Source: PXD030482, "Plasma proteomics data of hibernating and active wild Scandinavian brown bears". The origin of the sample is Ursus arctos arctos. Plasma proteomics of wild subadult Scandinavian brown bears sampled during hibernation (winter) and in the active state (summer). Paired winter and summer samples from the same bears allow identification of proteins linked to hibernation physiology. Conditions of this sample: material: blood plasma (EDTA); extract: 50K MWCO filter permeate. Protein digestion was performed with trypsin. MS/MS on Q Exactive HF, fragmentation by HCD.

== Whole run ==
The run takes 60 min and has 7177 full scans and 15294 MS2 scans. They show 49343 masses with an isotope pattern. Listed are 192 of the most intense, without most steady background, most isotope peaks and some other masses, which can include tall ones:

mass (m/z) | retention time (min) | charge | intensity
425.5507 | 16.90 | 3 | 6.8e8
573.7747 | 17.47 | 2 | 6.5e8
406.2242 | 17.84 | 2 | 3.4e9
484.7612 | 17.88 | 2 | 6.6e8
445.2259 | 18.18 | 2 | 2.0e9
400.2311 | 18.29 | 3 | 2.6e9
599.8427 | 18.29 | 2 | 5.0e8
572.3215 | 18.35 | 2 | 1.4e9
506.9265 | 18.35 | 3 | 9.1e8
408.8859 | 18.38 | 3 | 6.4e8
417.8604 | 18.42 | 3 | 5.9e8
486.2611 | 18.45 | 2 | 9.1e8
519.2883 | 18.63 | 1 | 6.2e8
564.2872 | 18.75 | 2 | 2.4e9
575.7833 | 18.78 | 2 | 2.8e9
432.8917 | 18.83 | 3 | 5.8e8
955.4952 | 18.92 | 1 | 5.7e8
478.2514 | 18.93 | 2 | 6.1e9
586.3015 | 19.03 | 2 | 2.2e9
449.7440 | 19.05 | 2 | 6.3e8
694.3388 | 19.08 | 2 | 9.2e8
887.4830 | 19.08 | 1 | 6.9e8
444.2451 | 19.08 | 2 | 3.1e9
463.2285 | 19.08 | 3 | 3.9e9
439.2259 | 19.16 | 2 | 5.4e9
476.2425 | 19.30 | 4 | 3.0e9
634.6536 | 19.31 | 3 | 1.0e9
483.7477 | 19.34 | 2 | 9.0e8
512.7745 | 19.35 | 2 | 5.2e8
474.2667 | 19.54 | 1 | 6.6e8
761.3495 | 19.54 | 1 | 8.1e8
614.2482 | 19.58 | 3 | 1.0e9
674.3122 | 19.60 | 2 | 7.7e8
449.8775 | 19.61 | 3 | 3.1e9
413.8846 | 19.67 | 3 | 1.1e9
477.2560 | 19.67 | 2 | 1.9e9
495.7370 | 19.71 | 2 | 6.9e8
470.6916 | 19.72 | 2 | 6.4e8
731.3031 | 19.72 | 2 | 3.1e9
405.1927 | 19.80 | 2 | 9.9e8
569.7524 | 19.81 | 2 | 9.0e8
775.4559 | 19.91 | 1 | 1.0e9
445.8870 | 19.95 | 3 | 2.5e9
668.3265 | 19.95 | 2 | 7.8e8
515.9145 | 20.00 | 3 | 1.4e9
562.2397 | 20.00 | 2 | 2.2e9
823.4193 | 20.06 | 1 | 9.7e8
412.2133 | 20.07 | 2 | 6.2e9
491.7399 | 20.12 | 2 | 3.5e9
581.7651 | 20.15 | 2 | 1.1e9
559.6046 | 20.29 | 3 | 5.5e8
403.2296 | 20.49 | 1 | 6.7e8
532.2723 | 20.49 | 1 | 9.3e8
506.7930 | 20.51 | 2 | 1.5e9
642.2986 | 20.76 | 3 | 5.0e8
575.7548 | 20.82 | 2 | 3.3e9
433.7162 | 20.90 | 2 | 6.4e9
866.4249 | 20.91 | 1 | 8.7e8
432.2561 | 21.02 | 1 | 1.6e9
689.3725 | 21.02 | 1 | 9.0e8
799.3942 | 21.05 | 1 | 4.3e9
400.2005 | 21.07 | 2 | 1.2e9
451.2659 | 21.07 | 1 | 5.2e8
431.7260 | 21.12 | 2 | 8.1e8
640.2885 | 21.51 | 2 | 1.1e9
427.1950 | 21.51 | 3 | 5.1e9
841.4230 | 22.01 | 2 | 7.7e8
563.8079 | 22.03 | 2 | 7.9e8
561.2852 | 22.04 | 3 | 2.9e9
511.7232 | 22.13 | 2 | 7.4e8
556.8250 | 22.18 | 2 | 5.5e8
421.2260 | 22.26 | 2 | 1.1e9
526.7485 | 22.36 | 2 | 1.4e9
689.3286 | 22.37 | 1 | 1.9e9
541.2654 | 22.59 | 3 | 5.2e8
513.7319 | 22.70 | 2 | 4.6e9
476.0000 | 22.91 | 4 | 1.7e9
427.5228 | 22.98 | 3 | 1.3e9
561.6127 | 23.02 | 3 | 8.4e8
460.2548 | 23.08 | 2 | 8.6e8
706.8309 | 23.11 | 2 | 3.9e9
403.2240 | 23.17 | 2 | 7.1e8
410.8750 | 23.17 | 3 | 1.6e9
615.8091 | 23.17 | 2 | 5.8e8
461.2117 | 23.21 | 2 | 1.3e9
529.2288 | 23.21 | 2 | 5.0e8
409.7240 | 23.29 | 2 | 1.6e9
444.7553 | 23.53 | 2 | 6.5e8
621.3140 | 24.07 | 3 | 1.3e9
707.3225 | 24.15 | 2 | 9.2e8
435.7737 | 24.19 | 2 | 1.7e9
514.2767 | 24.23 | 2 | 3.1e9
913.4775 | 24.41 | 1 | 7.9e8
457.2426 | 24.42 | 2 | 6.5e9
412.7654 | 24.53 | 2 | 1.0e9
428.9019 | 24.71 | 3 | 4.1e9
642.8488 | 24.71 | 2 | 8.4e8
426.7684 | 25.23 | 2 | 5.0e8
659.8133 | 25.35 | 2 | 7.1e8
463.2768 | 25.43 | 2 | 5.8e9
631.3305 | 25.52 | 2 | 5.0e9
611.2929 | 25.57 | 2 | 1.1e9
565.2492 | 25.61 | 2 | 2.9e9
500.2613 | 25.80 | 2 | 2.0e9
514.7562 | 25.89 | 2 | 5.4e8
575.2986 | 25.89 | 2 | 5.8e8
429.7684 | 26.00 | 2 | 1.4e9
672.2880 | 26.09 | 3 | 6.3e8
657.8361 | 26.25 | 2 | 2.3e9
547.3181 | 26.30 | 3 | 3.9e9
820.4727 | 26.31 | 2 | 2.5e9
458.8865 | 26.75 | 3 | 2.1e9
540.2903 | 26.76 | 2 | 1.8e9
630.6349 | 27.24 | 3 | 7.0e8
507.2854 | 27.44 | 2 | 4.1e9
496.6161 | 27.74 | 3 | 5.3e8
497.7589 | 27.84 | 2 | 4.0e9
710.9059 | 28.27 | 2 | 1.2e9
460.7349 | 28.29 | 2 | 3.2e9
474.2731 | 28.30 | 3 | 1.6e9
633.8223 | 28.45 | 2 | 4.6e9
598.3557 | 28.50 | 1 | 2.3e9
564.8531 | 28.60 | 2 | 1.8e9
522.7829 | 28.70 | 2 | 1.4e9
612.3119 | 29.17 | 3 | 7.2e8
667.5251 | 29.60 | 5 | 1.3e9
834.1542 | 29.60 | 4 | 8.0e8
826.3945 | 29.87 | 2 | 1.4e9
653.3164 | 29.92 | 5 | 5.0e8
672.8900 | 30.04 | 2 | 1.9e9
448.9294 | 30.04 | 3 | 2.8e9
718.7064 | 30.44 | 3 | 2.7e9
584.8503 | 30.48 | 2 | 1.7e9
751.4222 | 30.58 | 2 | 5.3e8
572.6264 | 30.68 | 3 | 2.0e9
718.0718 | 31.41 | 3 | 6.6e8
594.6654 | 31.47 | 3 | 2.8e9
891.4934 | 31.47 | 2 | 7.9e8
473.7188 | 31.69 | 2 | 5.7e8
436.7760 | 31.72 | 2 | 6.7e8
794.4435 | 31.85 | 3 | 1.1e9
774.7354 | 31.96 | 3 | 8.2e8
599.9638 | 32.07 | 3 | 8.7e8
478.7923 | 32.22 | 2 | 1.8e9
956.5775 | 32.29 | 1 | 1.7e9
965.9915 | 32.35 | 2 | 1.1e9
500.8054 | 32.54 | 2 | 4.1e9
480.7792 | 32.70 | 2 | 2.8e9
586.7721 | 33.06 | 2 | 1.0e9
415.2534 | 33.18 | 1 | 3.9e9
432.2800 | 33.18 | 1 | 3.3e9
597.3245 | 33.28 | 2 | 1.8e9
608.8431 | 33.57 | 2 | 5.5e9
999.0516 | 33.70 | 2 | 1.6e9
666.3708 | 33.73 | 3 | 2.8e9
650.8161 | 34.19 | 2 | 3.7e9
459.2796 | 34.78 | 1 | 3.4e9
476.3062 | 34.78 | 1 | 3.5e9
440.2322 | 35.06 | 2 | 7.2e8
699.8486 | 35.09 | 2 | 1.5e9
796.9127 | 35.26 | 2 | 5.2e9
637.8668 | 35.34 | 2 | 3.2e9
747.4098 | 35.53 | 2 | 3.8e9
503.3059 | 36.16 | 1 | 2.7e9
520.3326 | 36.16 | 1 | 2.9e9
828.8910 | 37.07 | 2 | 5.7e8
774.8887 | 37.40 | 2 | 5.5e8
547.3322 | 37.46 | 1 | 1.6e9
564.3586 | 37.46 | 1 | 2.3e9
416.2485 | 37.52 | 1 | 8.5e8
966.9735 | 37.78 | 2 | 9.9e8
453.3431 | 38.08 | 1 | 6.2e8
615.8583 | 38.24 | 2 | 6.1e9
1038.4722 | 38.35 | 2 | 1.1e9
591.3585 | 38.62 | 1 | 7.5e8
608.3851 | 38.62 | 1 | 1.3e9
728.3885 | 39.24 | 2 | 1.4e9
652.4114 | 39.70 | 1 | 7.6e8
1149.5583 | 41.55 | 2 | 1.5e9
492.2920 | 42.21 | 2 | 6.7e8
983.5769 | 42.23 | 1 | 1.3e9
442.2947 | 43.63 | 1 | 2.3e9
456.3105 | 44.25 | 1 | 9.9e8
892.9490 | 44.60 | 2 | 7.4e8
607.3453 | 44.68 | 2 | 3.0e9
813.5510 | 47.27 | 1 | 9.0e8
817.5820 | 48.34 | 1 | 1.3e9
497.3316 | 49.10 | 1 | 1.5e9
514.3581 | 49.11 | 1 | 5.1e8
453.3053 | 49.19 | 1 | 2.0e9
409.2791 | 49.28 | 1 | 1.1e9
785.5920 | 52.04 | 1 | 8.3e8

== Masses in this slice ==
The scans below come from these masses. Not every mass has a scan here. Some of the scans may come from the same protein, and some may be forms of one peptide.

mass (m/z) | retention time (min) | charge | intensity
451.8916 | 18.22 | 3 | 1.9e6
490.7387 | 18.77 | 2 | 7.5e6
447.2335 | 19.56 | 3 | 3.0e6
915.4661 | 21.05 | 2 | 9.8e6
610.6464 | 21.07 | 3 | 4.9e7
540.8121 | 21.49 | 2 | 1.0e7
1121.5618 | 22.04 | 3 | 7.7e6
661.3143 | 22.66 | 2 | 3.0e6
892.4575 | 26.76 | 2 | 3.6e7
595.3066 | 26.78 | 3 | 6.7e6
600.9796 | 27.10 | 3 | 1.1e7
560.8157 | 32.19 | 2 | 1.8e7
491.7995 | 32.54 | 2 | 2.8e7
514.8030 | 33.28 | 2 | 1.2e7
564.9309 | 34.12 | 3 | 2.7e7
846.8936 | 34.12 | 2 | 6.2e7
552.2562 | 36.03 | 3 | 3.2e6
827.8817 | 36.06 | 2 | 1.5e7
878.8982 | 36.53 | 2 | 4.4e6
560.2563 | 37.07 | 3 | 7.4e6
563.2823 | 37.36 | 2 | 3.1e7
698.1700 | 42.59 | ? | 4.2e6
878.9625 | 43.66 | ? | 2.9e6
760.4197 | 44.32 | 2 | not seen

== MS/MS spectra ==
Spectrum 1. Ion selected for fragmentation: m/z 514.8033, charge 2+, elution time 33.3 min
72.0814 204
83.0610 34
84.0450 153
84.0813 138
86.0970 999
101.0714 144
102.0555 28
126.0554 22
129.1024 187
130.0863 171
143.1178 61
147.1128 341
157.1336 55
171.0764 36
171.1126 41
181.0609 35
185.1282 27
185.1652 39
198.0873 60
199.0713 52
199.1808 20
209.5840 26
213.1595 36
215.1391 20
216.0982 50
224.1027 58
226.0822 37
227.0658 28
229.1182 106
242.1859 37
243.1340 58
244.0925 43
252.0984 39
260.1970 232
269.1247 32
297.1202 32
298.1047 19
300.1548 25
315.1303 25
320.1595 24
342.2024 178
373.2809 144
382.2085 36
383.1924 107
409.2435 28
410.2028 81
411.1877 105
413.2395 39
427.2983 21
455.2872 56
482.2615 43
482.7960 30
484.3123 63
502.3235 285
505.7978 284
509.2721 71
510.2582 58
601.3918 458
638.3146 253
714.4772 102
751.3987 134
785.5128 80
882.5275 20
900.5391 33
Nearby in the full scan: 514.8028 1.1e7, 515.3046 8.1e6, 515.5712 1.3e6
Peak annotations:
72.0814  Imm-V
84.0450  Imm-E-H2O
84.0813  Imm-K-NH3
86.0970  Imm-L/I
101.0714  a1
102.0555  Imm-E
129.1024  y1-H2O
130.0863  y1-NH3
147.1128  y1
157.1336  int AL-CO
185.1282  int AL
185.1652  int LV-CO
213.1595  int LV
215.1391  int EL-CO
216.0982  a2
226.0822  b2-H2O
227.0658  b2-NH3
229.1182  int VE
242.1859  y2-H2O
243.1340  int EL
244.0925  b2
260.1970  y2
297.1202  b3-H2O
298.1047  b3-NH3
300.1548  int S(+27.99)AL
315.1303  b3
342.2024  int LVE
373.2809  y3
410.2028  b4-H2O
411.1877  b4-NH3
413.2395  int ALVE
455.2872  int LVEL
484.3123  y4-H2O
502.3235  y4
505.7978  p-H2O 2+
509.2721  b5-H2O
510.2582  b5-NH3
601.3918  y5
638.3146  b6-H2O
714.4772  y6
751.3987  b7-H2O
785.5128  y7
882.5275  y8-H2O
900.5391  y8
Candidate peptides:
  QS(+27.99)ALVELLK: very likely, 90%
From: Albumin (ALB, A0A384C9B0, Ursus maritimus)

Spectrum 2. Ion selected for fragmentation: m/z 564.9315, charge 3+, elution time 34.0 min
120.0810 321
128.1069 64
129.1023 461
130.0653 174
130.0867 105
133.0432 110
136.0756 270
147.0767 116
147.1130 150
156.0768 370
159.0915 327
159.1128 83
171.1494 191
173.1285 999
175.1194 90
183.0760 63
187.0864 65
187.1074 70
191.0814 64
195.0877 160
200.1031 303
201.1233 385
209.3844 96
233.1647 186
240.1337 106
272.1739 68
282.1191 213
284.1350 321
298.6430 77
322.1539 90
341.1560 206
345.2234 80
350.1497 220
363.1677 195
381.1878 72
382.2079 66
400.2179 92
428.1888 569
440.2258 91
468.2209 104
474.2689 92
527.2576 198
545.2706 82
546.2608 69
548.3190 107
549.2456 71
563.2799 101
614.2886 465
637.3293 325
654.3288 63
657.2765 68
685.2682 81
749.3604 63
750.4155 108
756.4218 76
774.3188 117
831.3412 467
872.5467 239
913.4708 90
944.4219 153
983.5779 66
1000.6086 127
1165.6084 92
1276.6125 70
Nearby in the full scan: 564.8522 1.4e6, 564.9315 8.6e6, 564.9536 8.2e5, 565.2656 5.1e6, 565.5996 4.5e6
Peak annotations:
133.0432  Imm-C(cam)
136.0756  Imm-Y
147.0767  y1
159.0915  Imm-W
159.1128  int SV-CO
173.1285  a2
187.1074  int SV
195.0877  int GH
200.1031  int AQ
201.1233  b2
282.1191  int SGH
284.1350  y2
298.6430  y6-H2O 2+
322.1539  int YW-CO
341.1560  y3
350.1497  int YW
363.1677  int AQY
381.1878  int VSGH
382.2079  b4-H2O
400.2179  b4
428.1888  y4
527.2576  y5
545.2706  b5-H2O
546.2608  b5-NH3
549.2456  int AQYW
563.2799  b5
614.2886  y6
749.3604  b6
774.3188  y7
831.3412  y8
944.4219  y9
Candidate peptides:
  SIAQYWLGC(+57.02)SVSGHQ: near certain, 99%
From: Vitronectin (VTN, A0A384CFD0, Ursus maritimus)

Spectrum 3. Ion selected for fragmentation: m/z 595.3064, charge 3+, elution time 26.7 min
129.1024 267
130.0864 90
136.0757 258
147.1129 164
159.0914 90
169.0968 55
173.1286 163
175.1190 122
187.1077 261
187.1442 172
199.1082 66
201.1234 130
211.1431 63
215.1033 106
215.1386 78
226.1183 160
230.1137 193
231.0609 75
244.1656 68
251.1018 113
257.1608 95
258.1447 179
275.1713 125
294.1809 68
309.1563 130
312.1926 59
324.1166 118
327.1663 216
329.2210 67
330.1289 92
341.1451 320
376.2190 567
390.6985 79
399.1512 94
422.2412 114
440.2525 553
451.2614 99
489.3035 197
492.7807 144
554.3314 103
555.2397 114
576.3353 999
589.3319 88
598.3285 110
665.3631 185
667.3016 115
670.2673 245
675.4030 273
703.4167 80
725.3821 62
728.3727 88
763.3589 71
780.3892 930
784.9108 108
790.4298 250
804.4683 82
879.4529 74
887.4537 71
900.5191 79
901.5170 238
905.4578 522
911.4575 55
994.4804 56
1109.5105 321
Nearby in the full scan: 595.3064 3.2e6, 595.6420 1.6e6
Peak annotations:
129.1024  y1-H2O
130.0864  y1-NH3
147.1129  y1
169.0968  int VS-H2O
173.1286  int SI-CO
187.1077  int VS
187.1442  int IT-CO
199.1082  int PT
201.1234  int SI
211.1431  b2
215.1033  int DV
215.1386  int IT
226.1183  int QP
230.1137  int TQ
231.0609  int DD
257.1608  y2-H2O
258.1447  y2-NH3
275.1713  y2
294.1809  b3-H2O
309.1563  int PTQ-H2O
312.1926  b3
327.1663  int PTQ
330.1289  int DVD
341.1451  int PQD
376.2190  y3
422.2412  b4-H2O
440.2525  b4
489.3035  y4
555.2397  int PQDVD
576.3353  y5
665.3631  b6
667.3016  int PTQPQD
670.2673  int PQDVDD
675.4030  y6
763.3589  b7-NH3
780.3892  b7
790.4298  y7
879.4529  b8
887.4537  y8-H2O
905.4578  y8
994.4804  b9
1109.5105  b10
Candidate peptides:
  LPTQPQDVDDVSITQK: very likely, 95%
From: Afamin (AFM, A0A452RML3, Ursus americanus)

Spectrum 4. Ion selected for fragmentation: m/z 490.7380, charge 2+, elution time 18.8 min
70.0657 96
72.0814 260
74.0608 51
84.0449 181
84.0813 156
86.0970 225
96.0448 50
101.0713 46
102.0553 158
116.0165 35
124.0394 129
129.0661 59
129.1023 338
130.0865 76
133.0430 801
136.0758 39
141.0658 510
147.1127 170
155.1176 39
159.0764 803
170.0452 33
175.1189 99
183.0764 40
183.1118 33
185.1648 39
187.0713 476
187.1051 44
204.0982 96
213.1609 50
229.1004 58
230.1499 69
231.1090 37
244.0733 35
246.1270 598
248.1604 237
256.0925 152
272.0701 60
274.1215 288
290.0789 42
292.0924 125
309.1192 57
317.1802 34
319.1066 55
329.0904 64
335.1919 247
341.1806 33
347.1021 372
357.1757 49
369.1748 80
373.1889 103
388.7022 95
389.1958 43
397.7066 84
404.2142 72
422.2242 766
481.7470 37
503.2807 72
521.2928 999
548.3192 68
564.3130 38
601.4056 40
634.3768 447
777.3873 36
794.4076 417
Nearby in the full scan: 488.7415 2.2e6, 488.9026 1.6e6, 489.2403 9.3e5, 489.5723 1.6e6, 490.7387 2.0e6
Peak annotations:
72.0814  Imm-V
74.0608  Imm-T
84.0449  Imm-E-H2O
84.0813  Imm-K-NH3
86.0970  Imm-L/I
102.0553  Imm-E
129.1023  y1-H2O
130.0865  y1-NH3
133.0430  Imm-C(cam)
147.1127  y1
159.0764  a2
185.1648  int IV-CO
187.0713  b2
213.1609  int IV
230.1499  y2-H2O
246.1270  int C(+57.02)I-CO
248.1604  y2
272.0701  int EC(+57.02)-H2O
274.1215  int C(+57.02)I
290.0789  int EC(+57.02)
317.1802  y3-H2O
319.1066  a3
329.0904  b3-H2O
335.1919  y3
347.1021  b3
373.1889  int C(+57.02)IV
388.7022  y7-H2O 2+
389.1958  y7-NH3 2+
397.7066  y7 2+
404.2142  y4-H2O
422.2242  y4
503.2807  y5-H2O
521.2928  y5
634.3768  y6
777.3873  y7-NH3
794.4076  y7
Candidate peptides:
  GEC(+57.02)IVSSTK: near certain, 99%
From: Afamin (AFM, A0A452RML3, Ursus americanus)

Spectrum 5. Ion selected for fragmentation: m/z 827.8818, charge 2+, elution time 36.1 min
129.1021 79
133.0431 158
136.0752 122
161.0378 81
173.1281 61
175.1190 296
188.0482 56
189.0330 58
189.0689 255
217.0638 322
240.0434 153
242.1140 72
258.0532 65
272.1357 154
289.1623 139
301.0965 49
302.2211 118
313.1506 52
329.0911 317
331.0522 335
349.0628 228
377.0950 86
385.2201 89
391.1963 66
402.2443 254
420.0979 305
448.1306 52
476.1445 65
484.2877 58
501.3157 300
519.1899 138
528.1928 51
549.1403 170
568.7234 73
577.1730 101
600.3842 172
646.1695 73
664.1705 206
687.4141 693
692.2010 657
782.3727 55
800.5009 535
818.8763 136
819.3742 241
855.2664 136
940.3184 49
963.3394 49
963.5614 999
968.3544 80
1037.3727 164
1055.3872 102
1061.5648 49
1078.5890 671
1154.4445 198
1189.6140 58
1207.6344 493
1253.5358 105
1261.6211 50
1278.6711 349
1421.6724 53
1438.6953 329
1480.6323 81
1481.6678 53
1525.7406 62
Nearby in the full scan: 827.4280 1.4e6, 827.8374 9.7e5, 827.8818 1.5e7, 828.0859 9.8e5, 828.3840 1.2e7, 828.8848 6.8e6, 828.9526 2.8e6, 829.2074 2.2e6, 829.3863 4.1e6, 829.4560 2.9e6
Peak annotations:
133.0431  Imm-C(cam)
136.0752  Imm-Y
175.1190  y1
189.0689  a2
217.0638  b2
272.1357  y2-NH3
289.1623  y2
301.0965  int S(-18.01)C(+57.02)A
377.0950  b3
385.2201  y3-NH3
402.2443  y3
448.1306  b4
476.1445  int C(+57.02)AED
484.2877  y4-NH3
501.3157  y4
577.1730  b5
600.3842  y5
687.4141  y6
692.2010  b6
800.5009  y7
818.8763  p-H2O 2+
819.3742  p-NH3 2+
855.2664  b7
963.5614  y8
968.3544  b8
1037.3727  b9-H2O
1055.3872  b9
1061.5648  y9-NH3
1078.5890  y9
1154.4445  b10
1189.6140  y10-H2O
1207.6344  y10
1278.6711  y11
1421.6724  y12-NH3
1438.6953  y12
1480.6323  b13
Candidate peptides:
  M(+15.99)S(-18.01)C(+57.02)AEDYLSVVLNR: very likely, 90%
From: Albumin (ALB, A0A384C9B0, Ursus maritimus)

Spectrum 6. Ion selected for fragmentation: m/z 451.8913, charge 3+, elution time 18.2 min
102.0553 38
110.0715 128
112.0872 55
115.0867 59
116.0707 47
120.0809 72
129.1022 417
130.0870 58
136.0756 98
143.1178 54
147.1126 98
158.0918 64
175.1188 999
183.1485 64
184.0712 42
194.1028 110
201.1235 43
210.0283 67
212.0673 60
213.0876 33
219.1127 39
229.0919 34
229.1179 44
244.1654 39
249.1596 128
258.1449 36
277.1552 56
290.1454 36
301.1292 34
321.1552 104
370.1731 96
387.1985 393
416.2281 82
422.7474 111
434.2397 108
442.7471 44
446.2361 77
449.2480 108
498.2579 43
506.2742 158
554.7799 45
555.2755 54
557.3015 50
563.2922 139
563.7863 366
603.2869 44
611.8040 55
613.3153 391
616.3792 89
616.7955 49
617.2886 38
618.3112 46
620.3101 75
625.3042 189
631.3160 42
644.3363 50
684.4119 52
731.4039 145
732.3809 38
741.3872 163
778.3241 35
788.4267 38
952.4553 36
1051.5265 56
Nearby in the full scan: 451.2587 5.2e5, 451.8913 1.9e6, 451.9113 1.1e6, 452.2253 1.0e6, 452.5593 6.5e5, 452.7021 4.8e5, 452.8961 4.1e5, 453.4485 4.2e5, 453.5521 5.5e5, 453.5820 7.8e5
Peak annotations:
112.0872  Imm-R-NH3
158.0918  y1-NH3
175.1188  y1
194.1028  y3 2+
212.0673  b2-NH3
229.0919  b2
258.1449  int SGI
290.1454  y2
370.1731  y3-NH3
387.1985  y3
449.2480  y8 2+
506.2742  y9 2+
554.7799  y10-NH3 2+
557.3015  y5
563.2922  y10 2+
611.8040  y11-NH3 2+
620.3101  y11 2+
644.3363  y6
741.3872  y7
Candidate peptides:
  NNNNRPSGIPDR: near certain, 99%
From: Ig-like domain-containing protein (A0A452TR36, Ursus maritimus)

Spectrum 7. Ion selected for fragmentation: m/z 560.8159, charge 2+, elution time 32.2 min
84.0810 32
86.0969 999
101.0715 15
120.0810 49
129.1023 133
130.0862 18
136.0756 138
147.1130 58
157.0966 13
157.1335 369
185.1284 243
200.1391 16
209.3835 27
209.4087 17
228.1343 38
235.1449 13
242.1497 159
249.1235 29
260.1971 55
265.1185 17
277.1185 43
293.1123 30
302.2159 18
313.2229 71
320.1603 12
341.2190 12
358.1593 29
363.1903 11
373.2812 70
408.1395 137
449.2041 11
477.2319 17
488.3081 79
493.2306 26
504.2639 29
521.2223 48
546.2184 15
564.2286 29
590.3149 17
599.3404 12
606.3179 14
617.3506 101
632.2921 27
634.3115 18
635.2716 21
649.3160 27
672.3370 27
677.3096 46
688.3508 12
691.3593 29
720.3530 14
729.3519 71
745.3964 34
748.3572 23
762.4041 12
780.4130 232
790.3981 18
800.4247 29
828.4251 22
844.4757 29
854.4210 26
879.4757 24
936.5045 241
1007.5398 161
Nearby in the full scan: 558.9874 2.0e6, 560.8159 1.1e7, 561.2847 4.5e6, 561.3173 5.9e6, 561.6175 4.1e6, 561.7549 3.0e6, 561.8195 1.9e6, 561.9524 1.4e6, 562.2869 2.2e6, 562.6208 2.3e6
Peak annotations:
84.0810  Imm-K-NH3
86.0969  Imm-L/I
129.1023  y1-H2O
130.0862  y1-NH3
136.0756  Imm-Y
147.1130  y1
157.0966  int GV
157.1335  a2
185.1284  b2
228.1343  int AGV
242.1497  b3
260.1971  y2
265.1185  int YE-CO
293.1123  int YE
313.2229  a4
320.1603  int GVY
341.2190  b4
358.1593  int EDL
373.2812  y3
408.1395  int YED
449.2041  int GVYE
488.3081  y4
521.2223  int YEDL
599.3404  y5-H2O
617.3506  y5
720.3530  a7
748.3572  b7
762.4041  y6-H2O
780.4130  y6
879.4757  y7
936.5045  y8
1007.5398  y9
Candidate peptides:
  IAGVYEDLLK: near certain, 99%
From: Afamin (AFM, A0A452RML3, Ursus americanus)
Probable second peptide in the scan: LRTEGDGVYTLNSEK, charge 3, m/z 561.28; its peaks: y3 363.1903, y4 477.2319, y5 590.3149, y6 691.3593, b7 729.3519, b8 828.4251, y7 854.4210

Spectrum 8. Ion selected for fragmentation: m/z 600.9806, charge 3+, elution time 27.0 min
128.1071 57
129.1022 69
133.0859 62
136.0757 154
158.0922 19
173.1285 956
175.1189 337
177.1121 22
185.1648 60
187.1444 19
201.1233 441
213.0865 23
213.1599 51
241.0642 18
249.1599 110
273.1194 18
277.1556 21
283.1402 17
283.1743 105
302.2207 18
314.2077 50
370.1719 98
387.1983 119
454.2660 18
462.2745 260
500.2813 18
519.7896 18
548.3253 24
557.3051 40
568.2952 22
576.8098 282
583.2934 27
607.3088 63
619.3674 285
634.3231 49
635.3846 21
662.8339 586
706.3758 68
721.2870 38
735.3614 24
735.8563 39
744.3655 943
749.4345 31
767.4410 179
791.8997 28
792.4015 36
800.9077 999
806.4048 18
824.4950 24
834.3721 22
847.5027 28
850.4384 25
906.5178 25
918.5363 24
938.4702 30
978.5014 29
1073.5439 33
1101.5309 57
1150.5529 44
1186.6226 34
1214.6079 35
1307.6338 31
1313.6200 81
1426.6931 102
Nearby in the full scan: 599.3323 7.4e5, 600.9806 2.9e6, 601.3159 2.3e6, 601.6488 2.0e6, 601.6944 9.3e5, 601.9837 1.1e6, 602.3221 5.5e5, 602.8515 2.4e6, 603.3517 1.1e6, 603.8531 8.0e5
Peak annotations:
136.0757  Imm-Y
158.0922  y1-NH3
173.1285  a2
175.1189  y1
185.1648  int VI-CO
201.1233  b2
213.0865  int PD
213.1599  int VI
249.1599  int IY-CO
273.1194  y2-NH3
277.1556  int IY
314.2077  b3
370.1719  y3-NH3
387.1983  y3
462.2745  y8 2+
500.2813  y4
519.7896  y9 2+
557.3051  y5
568.2952  y10-NH3 2+
576.8098  y10 2+
634.3231  y11 2+
662.8339  y12 2+
735.3614  y13-H2O 2+
735.8563  y13-NH3 2+
744.3655  y13 2+
749.4345  y7-H2O
767.4410  y7
791.8997  y14-H2O 2+
792.4015  y14-NH3 2+
800.9077  y14 2+
850.4384  y15 2+
906.5178  y8-NH3
1307.6338  y12-NH3
Candidate peptides:
  TVIYGDNDRPLGIPDR: likely, 75%

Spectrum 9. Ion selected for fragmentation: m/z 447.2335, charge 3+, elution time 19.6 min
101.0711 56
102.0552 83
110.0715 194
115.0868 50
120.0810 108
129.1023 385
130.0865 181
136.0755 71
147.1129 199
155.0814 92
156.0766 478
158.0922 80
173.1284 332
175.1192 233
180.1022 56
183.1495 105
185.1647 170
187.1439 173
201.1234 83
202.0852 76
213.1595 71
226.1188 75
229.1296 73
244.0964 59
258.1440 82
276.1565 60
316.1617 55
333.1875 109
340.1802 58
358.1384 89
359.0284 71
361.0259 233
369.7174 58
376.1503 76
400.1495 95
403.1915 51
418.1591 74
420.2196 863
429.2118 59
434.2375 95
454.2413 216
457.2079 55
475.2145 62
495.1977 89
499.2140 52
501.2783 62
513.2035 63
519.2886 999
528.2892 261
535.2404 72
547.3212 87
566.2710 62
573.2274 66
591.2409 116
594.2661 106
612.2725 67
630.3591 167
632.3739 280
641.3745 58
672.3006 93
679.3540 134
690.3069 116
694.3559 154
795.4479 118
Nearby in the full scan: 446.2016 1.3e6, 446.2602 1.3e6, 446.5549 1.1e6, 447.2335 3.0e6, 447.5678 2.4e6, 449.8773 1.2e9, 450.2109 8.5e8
Peak annotations: none
Candidate peptides: no confident match

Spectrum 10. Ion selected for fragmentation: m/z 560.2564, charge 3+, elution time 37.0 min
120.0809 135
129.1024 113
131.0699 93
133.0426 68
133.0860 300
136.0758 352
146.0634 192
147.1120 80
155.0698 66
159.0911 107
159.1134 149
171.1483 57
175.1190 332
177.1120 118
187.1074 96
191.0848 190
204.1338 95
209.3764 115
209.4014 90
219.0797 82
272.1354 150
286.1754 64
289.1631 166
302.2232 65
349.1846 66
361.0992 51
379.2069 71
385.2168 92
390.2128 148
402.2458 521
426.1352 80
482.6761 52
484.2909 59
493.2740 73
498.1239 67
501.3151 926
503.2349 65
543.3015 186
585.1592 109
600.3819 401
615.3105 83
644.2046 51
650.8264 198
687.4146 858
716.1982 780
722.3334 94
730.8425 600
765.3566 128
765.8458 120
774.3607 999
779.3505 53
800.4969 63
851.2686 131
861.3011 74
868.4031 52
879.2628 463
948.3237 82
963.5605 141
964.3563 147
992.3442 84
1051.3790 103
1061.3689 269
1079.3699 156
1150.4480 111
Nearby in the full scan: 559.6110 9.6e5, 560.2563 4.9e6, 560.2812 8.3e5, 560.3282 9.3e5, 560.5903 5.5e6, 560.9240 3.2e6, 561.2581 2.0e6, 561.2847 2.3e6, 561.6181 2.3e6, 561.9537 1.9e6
Relative to scan 5, this peptide measures about 24.00 Da heavier. The peaks in common include scan 5's y1, y2, y3, y4, y5, y6, y7 and y8. Moved by the same mass: that scan's b6 to 716.1982, b7 to 879.2628, b8 to 992.3442, b9 to 1079.3699.
Peak annotations:
133.0426  Imm-C(cam)
136.0758  Imm-Y
159.1134  int SV-CO
175.1190  y1
187.1074  int SV
191.0848  a2
219.0797  b2
272.1354  y2-NH3
286.1754  int SVV
289.1631  y2
361.0992  b3-H2O
385.2168  y3-NH3
402.2458  y3
484.2909  y4-NH3
498.1239  int C(+57.02)AED(+21.98)
501.3151  y4
600.3819  y5
615.3105  y10 2+
650.8264  y11 2+
687.4146  y6
716.1982  b6
722.3334  y12-NH3 2+
730.8425  y12 2+
765.3566  y13-H2O 2+
765.8458  y13-NH3 2+
774.3607  y13 2+
800.4969  y7
851.2686  a7
879.2628  b7
963.5605  y8
964.3563  a8
992.3442  b8
1051.3790  a9
1061.3689  b9-H2O
1079.3699  b9
Candidate peptides:
  MSC(+57.02)AEDYLSVVLNR, carrying a sodium ion in place of a proton (+21.982 Da) at an undetermined site: very likely, 90%
From: Albumin (ALB, A0A384C9B0, Ursus maritimus)

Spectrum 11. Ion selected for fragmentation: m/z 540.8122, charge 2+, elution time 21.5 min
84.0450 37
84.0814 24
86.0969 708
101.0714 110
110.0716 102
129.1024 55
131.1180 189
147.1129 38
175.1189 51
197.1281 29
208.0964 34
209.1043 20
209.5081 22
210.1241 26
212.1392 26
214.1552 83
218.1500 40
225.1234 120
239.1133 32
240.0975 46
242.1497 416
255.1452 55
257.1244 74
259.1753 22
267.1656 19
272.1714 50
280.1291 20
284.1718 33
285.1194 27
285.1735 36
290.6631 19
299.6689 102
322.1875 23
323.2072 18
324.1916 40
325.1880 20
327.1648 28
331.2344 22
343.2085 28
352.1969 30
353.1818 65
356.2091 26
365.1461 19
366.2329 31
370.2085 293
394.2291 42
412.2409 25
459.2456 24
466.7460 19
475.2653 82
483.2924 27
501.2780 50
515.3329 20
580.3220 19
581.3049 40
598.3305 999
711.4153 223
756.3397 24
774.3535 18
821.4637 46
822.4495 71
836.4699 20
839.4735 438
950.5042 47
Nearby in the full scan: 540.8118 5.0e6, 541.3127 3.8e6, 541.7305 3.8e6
Peak annotations:
84.0450  Imm-Q-NH3
86.0969  Imm-L/I
101.0714  Imm-Q
175.1189  y1
214.1552  a2
225.1234  b2-NH3
242.1497  b2
255.1452  y2-NH3
257.1244  int QQ
272.1714  y2
290.6631  y6-H2O 2+
299.6689  y6 2+
327.1648  int PGTA
343.2085  y3
352.1969  b3-H2O
353.1818  b3-NH3
356.2091  y7 2+
370.2085  b3
475.2653  y9-H2O 2+
483.2924  b4
501.2780  y5
580.3220  y6-H2O
581.3049  y6-NH3
598.3305  y6
711.4153  y7
821.4637  y8-H2O
822.4495  y8-NH3
839.4735  y8
950.5042  y9-NH3
Candidate peptides:
  IQQLPGTAPR: near certain, 99%
From: Ig-like domain-containing protein (A0A452TR36, Ursus maritimus)

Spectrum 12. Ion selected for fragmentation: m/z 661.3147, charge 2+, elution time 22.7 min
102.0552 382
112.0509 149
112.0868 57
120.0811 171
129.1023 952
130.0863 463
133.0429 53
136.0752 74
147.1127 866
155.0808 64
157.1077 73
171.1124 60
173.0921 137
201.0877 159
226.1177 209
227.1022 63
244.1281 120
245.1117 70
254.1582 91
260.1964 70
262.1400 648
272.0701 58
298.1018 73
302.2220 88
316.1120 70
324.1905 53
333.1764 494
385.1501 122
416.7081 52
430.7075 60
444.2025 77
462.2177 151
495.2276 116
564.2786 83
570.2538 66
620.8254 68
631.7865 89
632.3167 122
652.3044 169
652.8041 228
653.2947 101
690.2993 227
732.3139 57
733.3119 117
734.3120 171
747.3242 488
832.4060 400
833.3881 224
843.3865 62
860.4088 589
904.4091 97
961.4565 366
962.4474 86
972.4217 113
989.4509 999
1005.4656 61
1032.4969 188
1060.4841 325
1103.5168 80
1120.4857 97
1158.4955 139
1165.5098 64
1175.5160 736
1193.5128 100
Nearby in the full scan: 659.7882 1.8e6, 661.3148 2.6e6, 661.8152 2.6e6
Peak annotations:
102.0552  Imm-E
112.0868  Imm-R-NH3
120.0811  Imm-F
129.1023  y1-H2O
130.0863  y1-NH3
133.0429  Imm-C(cam)
147.1127  y1
171.1124  int GL
173.0921  int EA-CO
201.0877  int EA
244.1281  y2-H2O
245.1117  y2-NH3
254.1582  b2
262.1400  y2
298.1018  int EAD-H2O
316.1120  int EAD
333.1764  y3
430.7075  b7 2+
444.2025  y4-H2O
462.2177  y4
495.2276  b8 2+
632.3167  y6
652.3044  p-H2O 2+
652.8041  p-NH3 2+
690.2993  b5
747.3242  b6
843.3865  b7-NH3
860.4088  b7
961.4565  a8
972.4217  b8-NH3
989.4509  b8
1032.4969  a9
1060.4841  b9
1158.4955  b10-NH3
1165.5098  y10
1175.5160  b10
Candidate peptides:
  RPC(+57.02)FEGLEADK: near certain, 99%
From: Afamin (AFM, A0A452RML3, Ursus americanus)

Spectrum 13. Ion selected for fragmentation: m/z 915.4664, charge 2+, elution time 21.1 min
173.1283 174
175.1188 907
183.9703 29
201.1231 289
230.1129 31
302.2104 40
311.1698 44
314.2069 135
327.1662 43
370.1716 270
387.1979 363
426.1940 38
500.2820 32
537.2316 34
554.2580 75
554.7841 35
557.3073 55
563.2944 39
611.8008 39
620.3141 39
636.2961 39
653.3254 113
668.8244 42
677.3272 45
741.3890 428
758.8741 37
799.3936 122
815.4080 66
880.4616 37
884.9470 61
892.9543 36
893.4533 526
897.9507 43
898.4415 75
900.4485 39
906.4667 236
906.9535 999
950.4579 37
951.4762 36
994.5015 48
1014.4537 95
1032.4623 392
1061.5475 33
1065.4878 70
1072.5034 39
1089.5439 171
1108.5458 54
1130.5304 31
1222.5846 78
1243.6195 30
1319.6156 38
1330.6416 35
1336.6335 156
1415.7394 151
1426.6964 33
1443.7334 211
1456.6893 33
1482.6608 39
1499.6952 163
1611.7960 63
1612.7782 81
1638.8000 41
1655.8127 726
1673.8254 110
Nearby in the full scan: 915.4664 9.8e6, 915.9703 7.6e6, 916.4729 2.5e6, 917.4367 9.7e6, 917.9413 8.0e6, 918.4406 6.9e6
Compared with scan 6, this peptide measures about 476.27 Da heavier. Recurring here: scan 6's y1, y3, y5, y7, y10 2+ and y11 2+.
Peak annotations:
173.1283  a2
175.1188  y1
201.1231  b2
314.2069  b3
370.1716  y3-NH3
387.1979  y3
500.2820  y4
557.3073  y5
563.2944  y10 2+
611.8008  y11-NH3 2+
620.3141  y11 2+
668.8244  y12-NH3 2+
741.3890  y7
815.4080  y14 2+
880.4616  y8-NH3
906.4667  p-H2O 2+
906.9535  p-NH3 2+
994.5015  y9-NH3
1061.5475  a9
1089.5439  b9
1108.5458  y10-NH3
1222.5846  y11-NH3
1330.6416  b12
1336.6335  y12-NH3
1415.7394  a13
1426.6964  b13-NH3
1443.7334  b13
1499.6952  y13-NH3
1611.7960  y14-H2O
1612.7782  y14-NH3
1638.8000  b15-NH3
1655.8127  b15
Candidate peptides:
  TVIYNNNNRPSGIPDR: near certain, 99%
From: Ig-like domain-containing protein (A0A452TR36, Ursus maritimus)

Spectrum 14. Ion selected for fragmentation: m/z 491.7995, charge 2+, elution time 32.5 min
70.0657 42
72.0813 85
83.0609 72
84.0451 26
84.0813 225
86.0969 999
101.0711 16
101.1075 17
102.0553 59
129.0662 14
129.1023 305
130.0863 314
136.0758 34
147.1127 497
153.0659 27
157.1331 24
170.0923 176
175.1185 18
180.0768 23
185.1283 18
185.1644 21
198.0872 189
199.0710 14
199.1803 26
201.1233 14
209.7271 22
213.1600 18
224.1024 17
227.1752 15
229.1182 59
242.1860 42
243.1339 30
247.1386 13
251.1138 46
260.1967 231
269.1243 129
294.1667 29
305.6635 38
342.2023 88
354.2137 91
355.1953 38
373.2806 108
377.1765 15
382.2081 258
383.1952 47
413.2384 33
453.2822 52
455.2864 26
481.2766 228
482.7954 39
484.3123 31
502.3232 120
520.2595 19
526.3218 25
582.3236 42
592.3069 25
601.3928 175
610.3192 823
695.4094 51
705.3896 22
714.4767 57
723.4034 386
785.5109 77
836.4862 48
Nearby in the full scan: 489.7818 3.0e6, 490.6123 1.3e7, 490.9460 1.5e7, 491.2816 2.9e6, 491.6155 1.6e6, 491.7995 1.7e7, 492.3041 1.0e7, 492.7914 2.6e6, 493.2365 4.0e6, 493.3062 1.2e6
Relative to scan 1, the neutral mass is about 46.01 Da lighter. The peaks in common include that scan's y1, y2, y3, y4, y5, y6 and y7. Moved by the same mass: that scan's b2 to 198.0872, b3 to 269.1243.
Peak annotations:
72.0813  Imm-V
84.0451  Imm-E-H2O
84.0813  Imm-K-NH3
86.0969  Imm-L/I
101.0711  a1
101.1075  Imm-K
102.0553  Imm-E
129.1023  y1-H2O
130.0863  y1-NH3
147.1127  y1
157.1331  int AL-CO
170.0923  a2
180.0768  b2-H2O
185.1283  int AL
185.1644  int LV-CO
198.0872  b2
199.1803  int LL-CO
201.1233  int VE-CO
213.1600  int LV
227.1752  int LL
229.1182  int VE
242.1860  y2-H2O
243.1339  int EL
251.1138  b3-H2O
260.1967  y2
269.1243  b3
342.2023  int LVE
354.2137  a4
373.2806  y3
382.2081  b4
413.2384  int ALVE
453.2822  a5
455.2864  int LVEL
481.2766  b5
482.7954  p-H2O 2+
484.3123  y4-H2O
502.3232  y4
582.3236  a6
592.3069  b6-H2O
601.3928  y5
610.3192  b6
695.4094  a7
705.3896  b7-H2O
714.4767  y6
723.4034  b7
785.5109  y7
836.4862  b8
Candidate peptides:
  QS(-18.01)ALVELLK: very likely, 90%
From: Albumin (ALB, A0A384C9B0, Ursus maritimus)

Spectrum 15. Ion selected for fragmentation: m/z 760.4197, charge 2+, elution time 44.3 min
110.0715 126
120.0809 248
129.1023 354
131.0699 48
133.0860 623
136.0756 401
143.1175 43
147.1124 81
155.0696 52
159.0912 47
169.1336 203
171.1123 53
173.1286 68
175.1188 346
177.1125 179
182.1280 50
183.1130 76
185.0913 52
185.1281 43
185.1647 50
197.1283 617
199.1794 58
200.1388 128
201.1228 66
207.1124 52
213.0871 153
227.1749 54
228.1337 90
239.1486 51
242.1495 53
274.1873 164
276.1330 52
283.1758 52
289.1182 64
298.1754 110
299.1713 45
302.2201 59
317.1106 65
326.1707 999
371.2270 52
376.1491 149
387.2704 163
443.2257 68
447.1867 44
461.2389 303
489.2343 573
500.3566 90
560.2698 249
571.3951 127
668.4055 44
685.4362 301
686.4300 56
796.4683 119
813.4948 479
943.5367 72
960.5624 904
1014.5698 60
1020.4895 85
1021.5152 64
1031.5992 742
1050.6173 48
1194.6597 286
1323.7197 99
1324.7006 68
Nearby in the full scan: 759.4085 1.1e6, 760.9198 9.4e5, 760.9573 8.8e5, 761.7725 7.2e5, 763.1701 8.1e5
Peak annotations:
120.0809  Imm-F
136.0756  Imm-Y
169.1336  a2
175.1188  y1
185.1281  int AL
197.1283  b2
199.1794  int LL-CO
227.1749  int LL
274.1873  y2
276.1330  int FQ
298.1754  a3
299.1713  int NAL
326.1707  b3
387.2704  y3
461.2389  a4
489.2343  b4
500.3566  y4
560.2698  b5
571.3951  y5
668.4055  y6-NH3
685.4362  y6
796.4683  y7-NH3
813.4948  y7
943.5367  y8-NH3
960.5624  y8
1014.5698  y9-NH3
1031.5992  y9
1194.6597  y10
Candidate peptides:
  (+26.02)-LGEYAFQNALLVR: very likely, 90%
From: Albumin (ALB, A0A384C9B0, Ursus maritimus)

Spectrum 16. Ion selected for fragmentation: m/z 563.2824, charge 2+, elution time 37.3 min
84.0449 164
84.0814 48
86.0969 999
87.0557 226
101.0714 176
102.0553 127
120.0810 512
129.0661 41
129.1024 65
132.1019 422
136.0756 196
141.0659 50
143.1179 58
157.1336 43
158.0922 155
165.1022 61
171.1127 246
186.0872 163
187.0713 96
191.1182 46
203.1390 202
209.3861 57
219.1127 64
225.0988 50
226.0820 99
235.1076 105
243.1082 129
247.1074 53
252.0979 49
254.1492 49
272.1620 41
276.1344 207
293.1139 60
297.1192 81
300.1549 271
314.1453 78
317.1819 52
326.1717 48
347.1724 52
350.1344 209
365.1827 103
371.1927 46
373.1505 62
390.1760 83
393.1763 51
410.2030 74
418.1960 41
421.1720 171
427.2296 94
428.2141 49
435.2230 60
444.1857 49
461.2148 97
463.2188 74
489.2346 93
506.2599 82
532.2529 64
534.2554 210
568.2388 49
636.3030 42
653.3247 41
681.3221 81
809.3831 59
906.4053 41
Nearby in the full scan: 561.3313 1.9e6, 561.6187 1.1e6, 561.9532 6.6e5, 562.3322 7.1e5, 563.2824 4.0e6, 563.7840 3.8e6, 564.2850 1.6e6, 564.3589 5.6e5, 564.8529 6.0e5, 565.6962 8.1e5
Peak annotations:
84.0449  Imm-E-H2O
86.0969  Imm-L/I
87.0557  Imm-N
101.0714  Imm-Q
102.0553  Imm-E
120.0810  Imm-F
132.1019  y1
136.0756  Imm-Y
143.1179  a2
158.0922  int NA-CO
171.1127  b2
186.0872  int NA
187.0713  int GE
191.1182  int AF-CO
203.1390  y2
219.1127  int AF
235.1076  int YA
243.1082  int QN
272.1620  a3
276.1344  int FQ
293.1139  int EY
300.1549  b3
314.1453  int QNA
317.1819  y3
347.1724  int AFQ
350.1344  int GEY
390.1760  int FQN
421.1720  int GEYA
427.2296  y4-H2O
428.2141  y4-NH3
435.2230  a4
461.2148  int AFQN
463.2188  b4
506.2599  a5
534.2554  b5
653.3247  a6
681.3221  b6
809.3831  b7
906.4053  b8-NH3
Candidate peptides:
  LGEYAFQNAL: near certain, 99%
From: Albumin (ALB, A0A384C9B0, Ursus maritimus)

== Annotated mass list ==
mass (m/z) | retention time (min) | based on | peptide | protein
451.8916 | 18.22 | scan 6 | NNNNRPSGIPDR | Ig-like domain-containing protein (A0A452TR36)
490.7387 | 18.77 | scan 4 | GEC(+57.02)IVSSTK | AFM
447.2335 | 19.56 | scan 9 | unknown | -
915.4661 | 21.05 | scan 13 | TVIYNNNNRPSGIPDR | Ig-like domain-containing protein (A0A452TR36)
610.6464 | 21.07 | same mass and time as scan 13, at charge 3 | TVIYNNNNRPSGIPDR | Ig-like domain-containing protein (A0A452TR36)
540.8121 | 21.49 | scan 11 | IQQLPGTAPR | Ig-like domain-containing protein (A0A452TR36)
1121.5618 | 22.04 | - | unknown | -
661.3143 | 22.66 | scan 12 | RPC(+57.02)FEGLEADK | AFM
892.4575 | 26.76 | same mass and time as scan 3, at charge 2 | LPTQPQDVDDVSITQK | AFM
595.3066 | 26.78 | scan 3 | LPTQPQDVDDVSITQK | AFM
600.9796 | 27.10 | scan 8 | TVIYGDNDRPLGIPDR (uncertain) | -
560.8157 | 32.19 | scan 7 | IAGVYEDLLK | AFM
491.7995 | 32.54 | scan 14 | QS(-18.01)ALVELLK | ALB
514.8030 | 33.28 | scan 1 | QS(+27.99)ALVELLK | ALB
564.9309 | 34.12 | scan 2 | SIAQYWLGC(+57.02)SVSGHQ | VTN
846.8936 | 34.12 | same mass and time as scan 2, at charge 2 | SIAQYWLGC(+57.02)SVSGHQ | VTN
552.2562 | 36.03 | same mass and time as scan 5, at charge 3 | M(+15.99)S(-18.01)C(+57.02)AEDYLSVVLNR | ALB
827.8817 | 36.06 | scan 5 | M(+15.99)S(-18.01)C(+57.02)AEDYLSVVLNR | ALB
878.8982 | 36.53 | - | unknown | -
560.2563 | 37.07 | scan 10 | MSC(+57.02)AEDYLSVVLNR with a sodium ion in place of a proton (+21.982 Da); the site is not settled | ALB
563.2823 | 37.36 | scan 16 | LGEYAFQNAL | ALB
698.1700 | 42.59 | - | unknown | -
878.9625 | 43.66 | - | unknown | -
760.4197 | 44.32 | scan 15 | (+26.02)-LGEYAFQNALLVR | ALB

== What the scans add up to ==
- Scans 1, 5, 10, 14, 15 and 16: 4 peptides of Albumin (ALB, A0A384C9B0, Ursus maritimus). These scans cover residues 422-434, 470-483 and 550-558 of its 608 residues.
- Scans 3, 4, 7 and 12: 4 peptides of Afamin (AFM, A0A452RML3, Ursus americanus). These scans cover residues 22-37, 311-319, 373-382 and 507-517 of its 604 residues.
- Scans 6, 11 and 13: 3 peptides of Ig-like domain-containing protein (A0A452TR36, Ursus maritimus). These scans cover residues 37-62 of its 104 residues.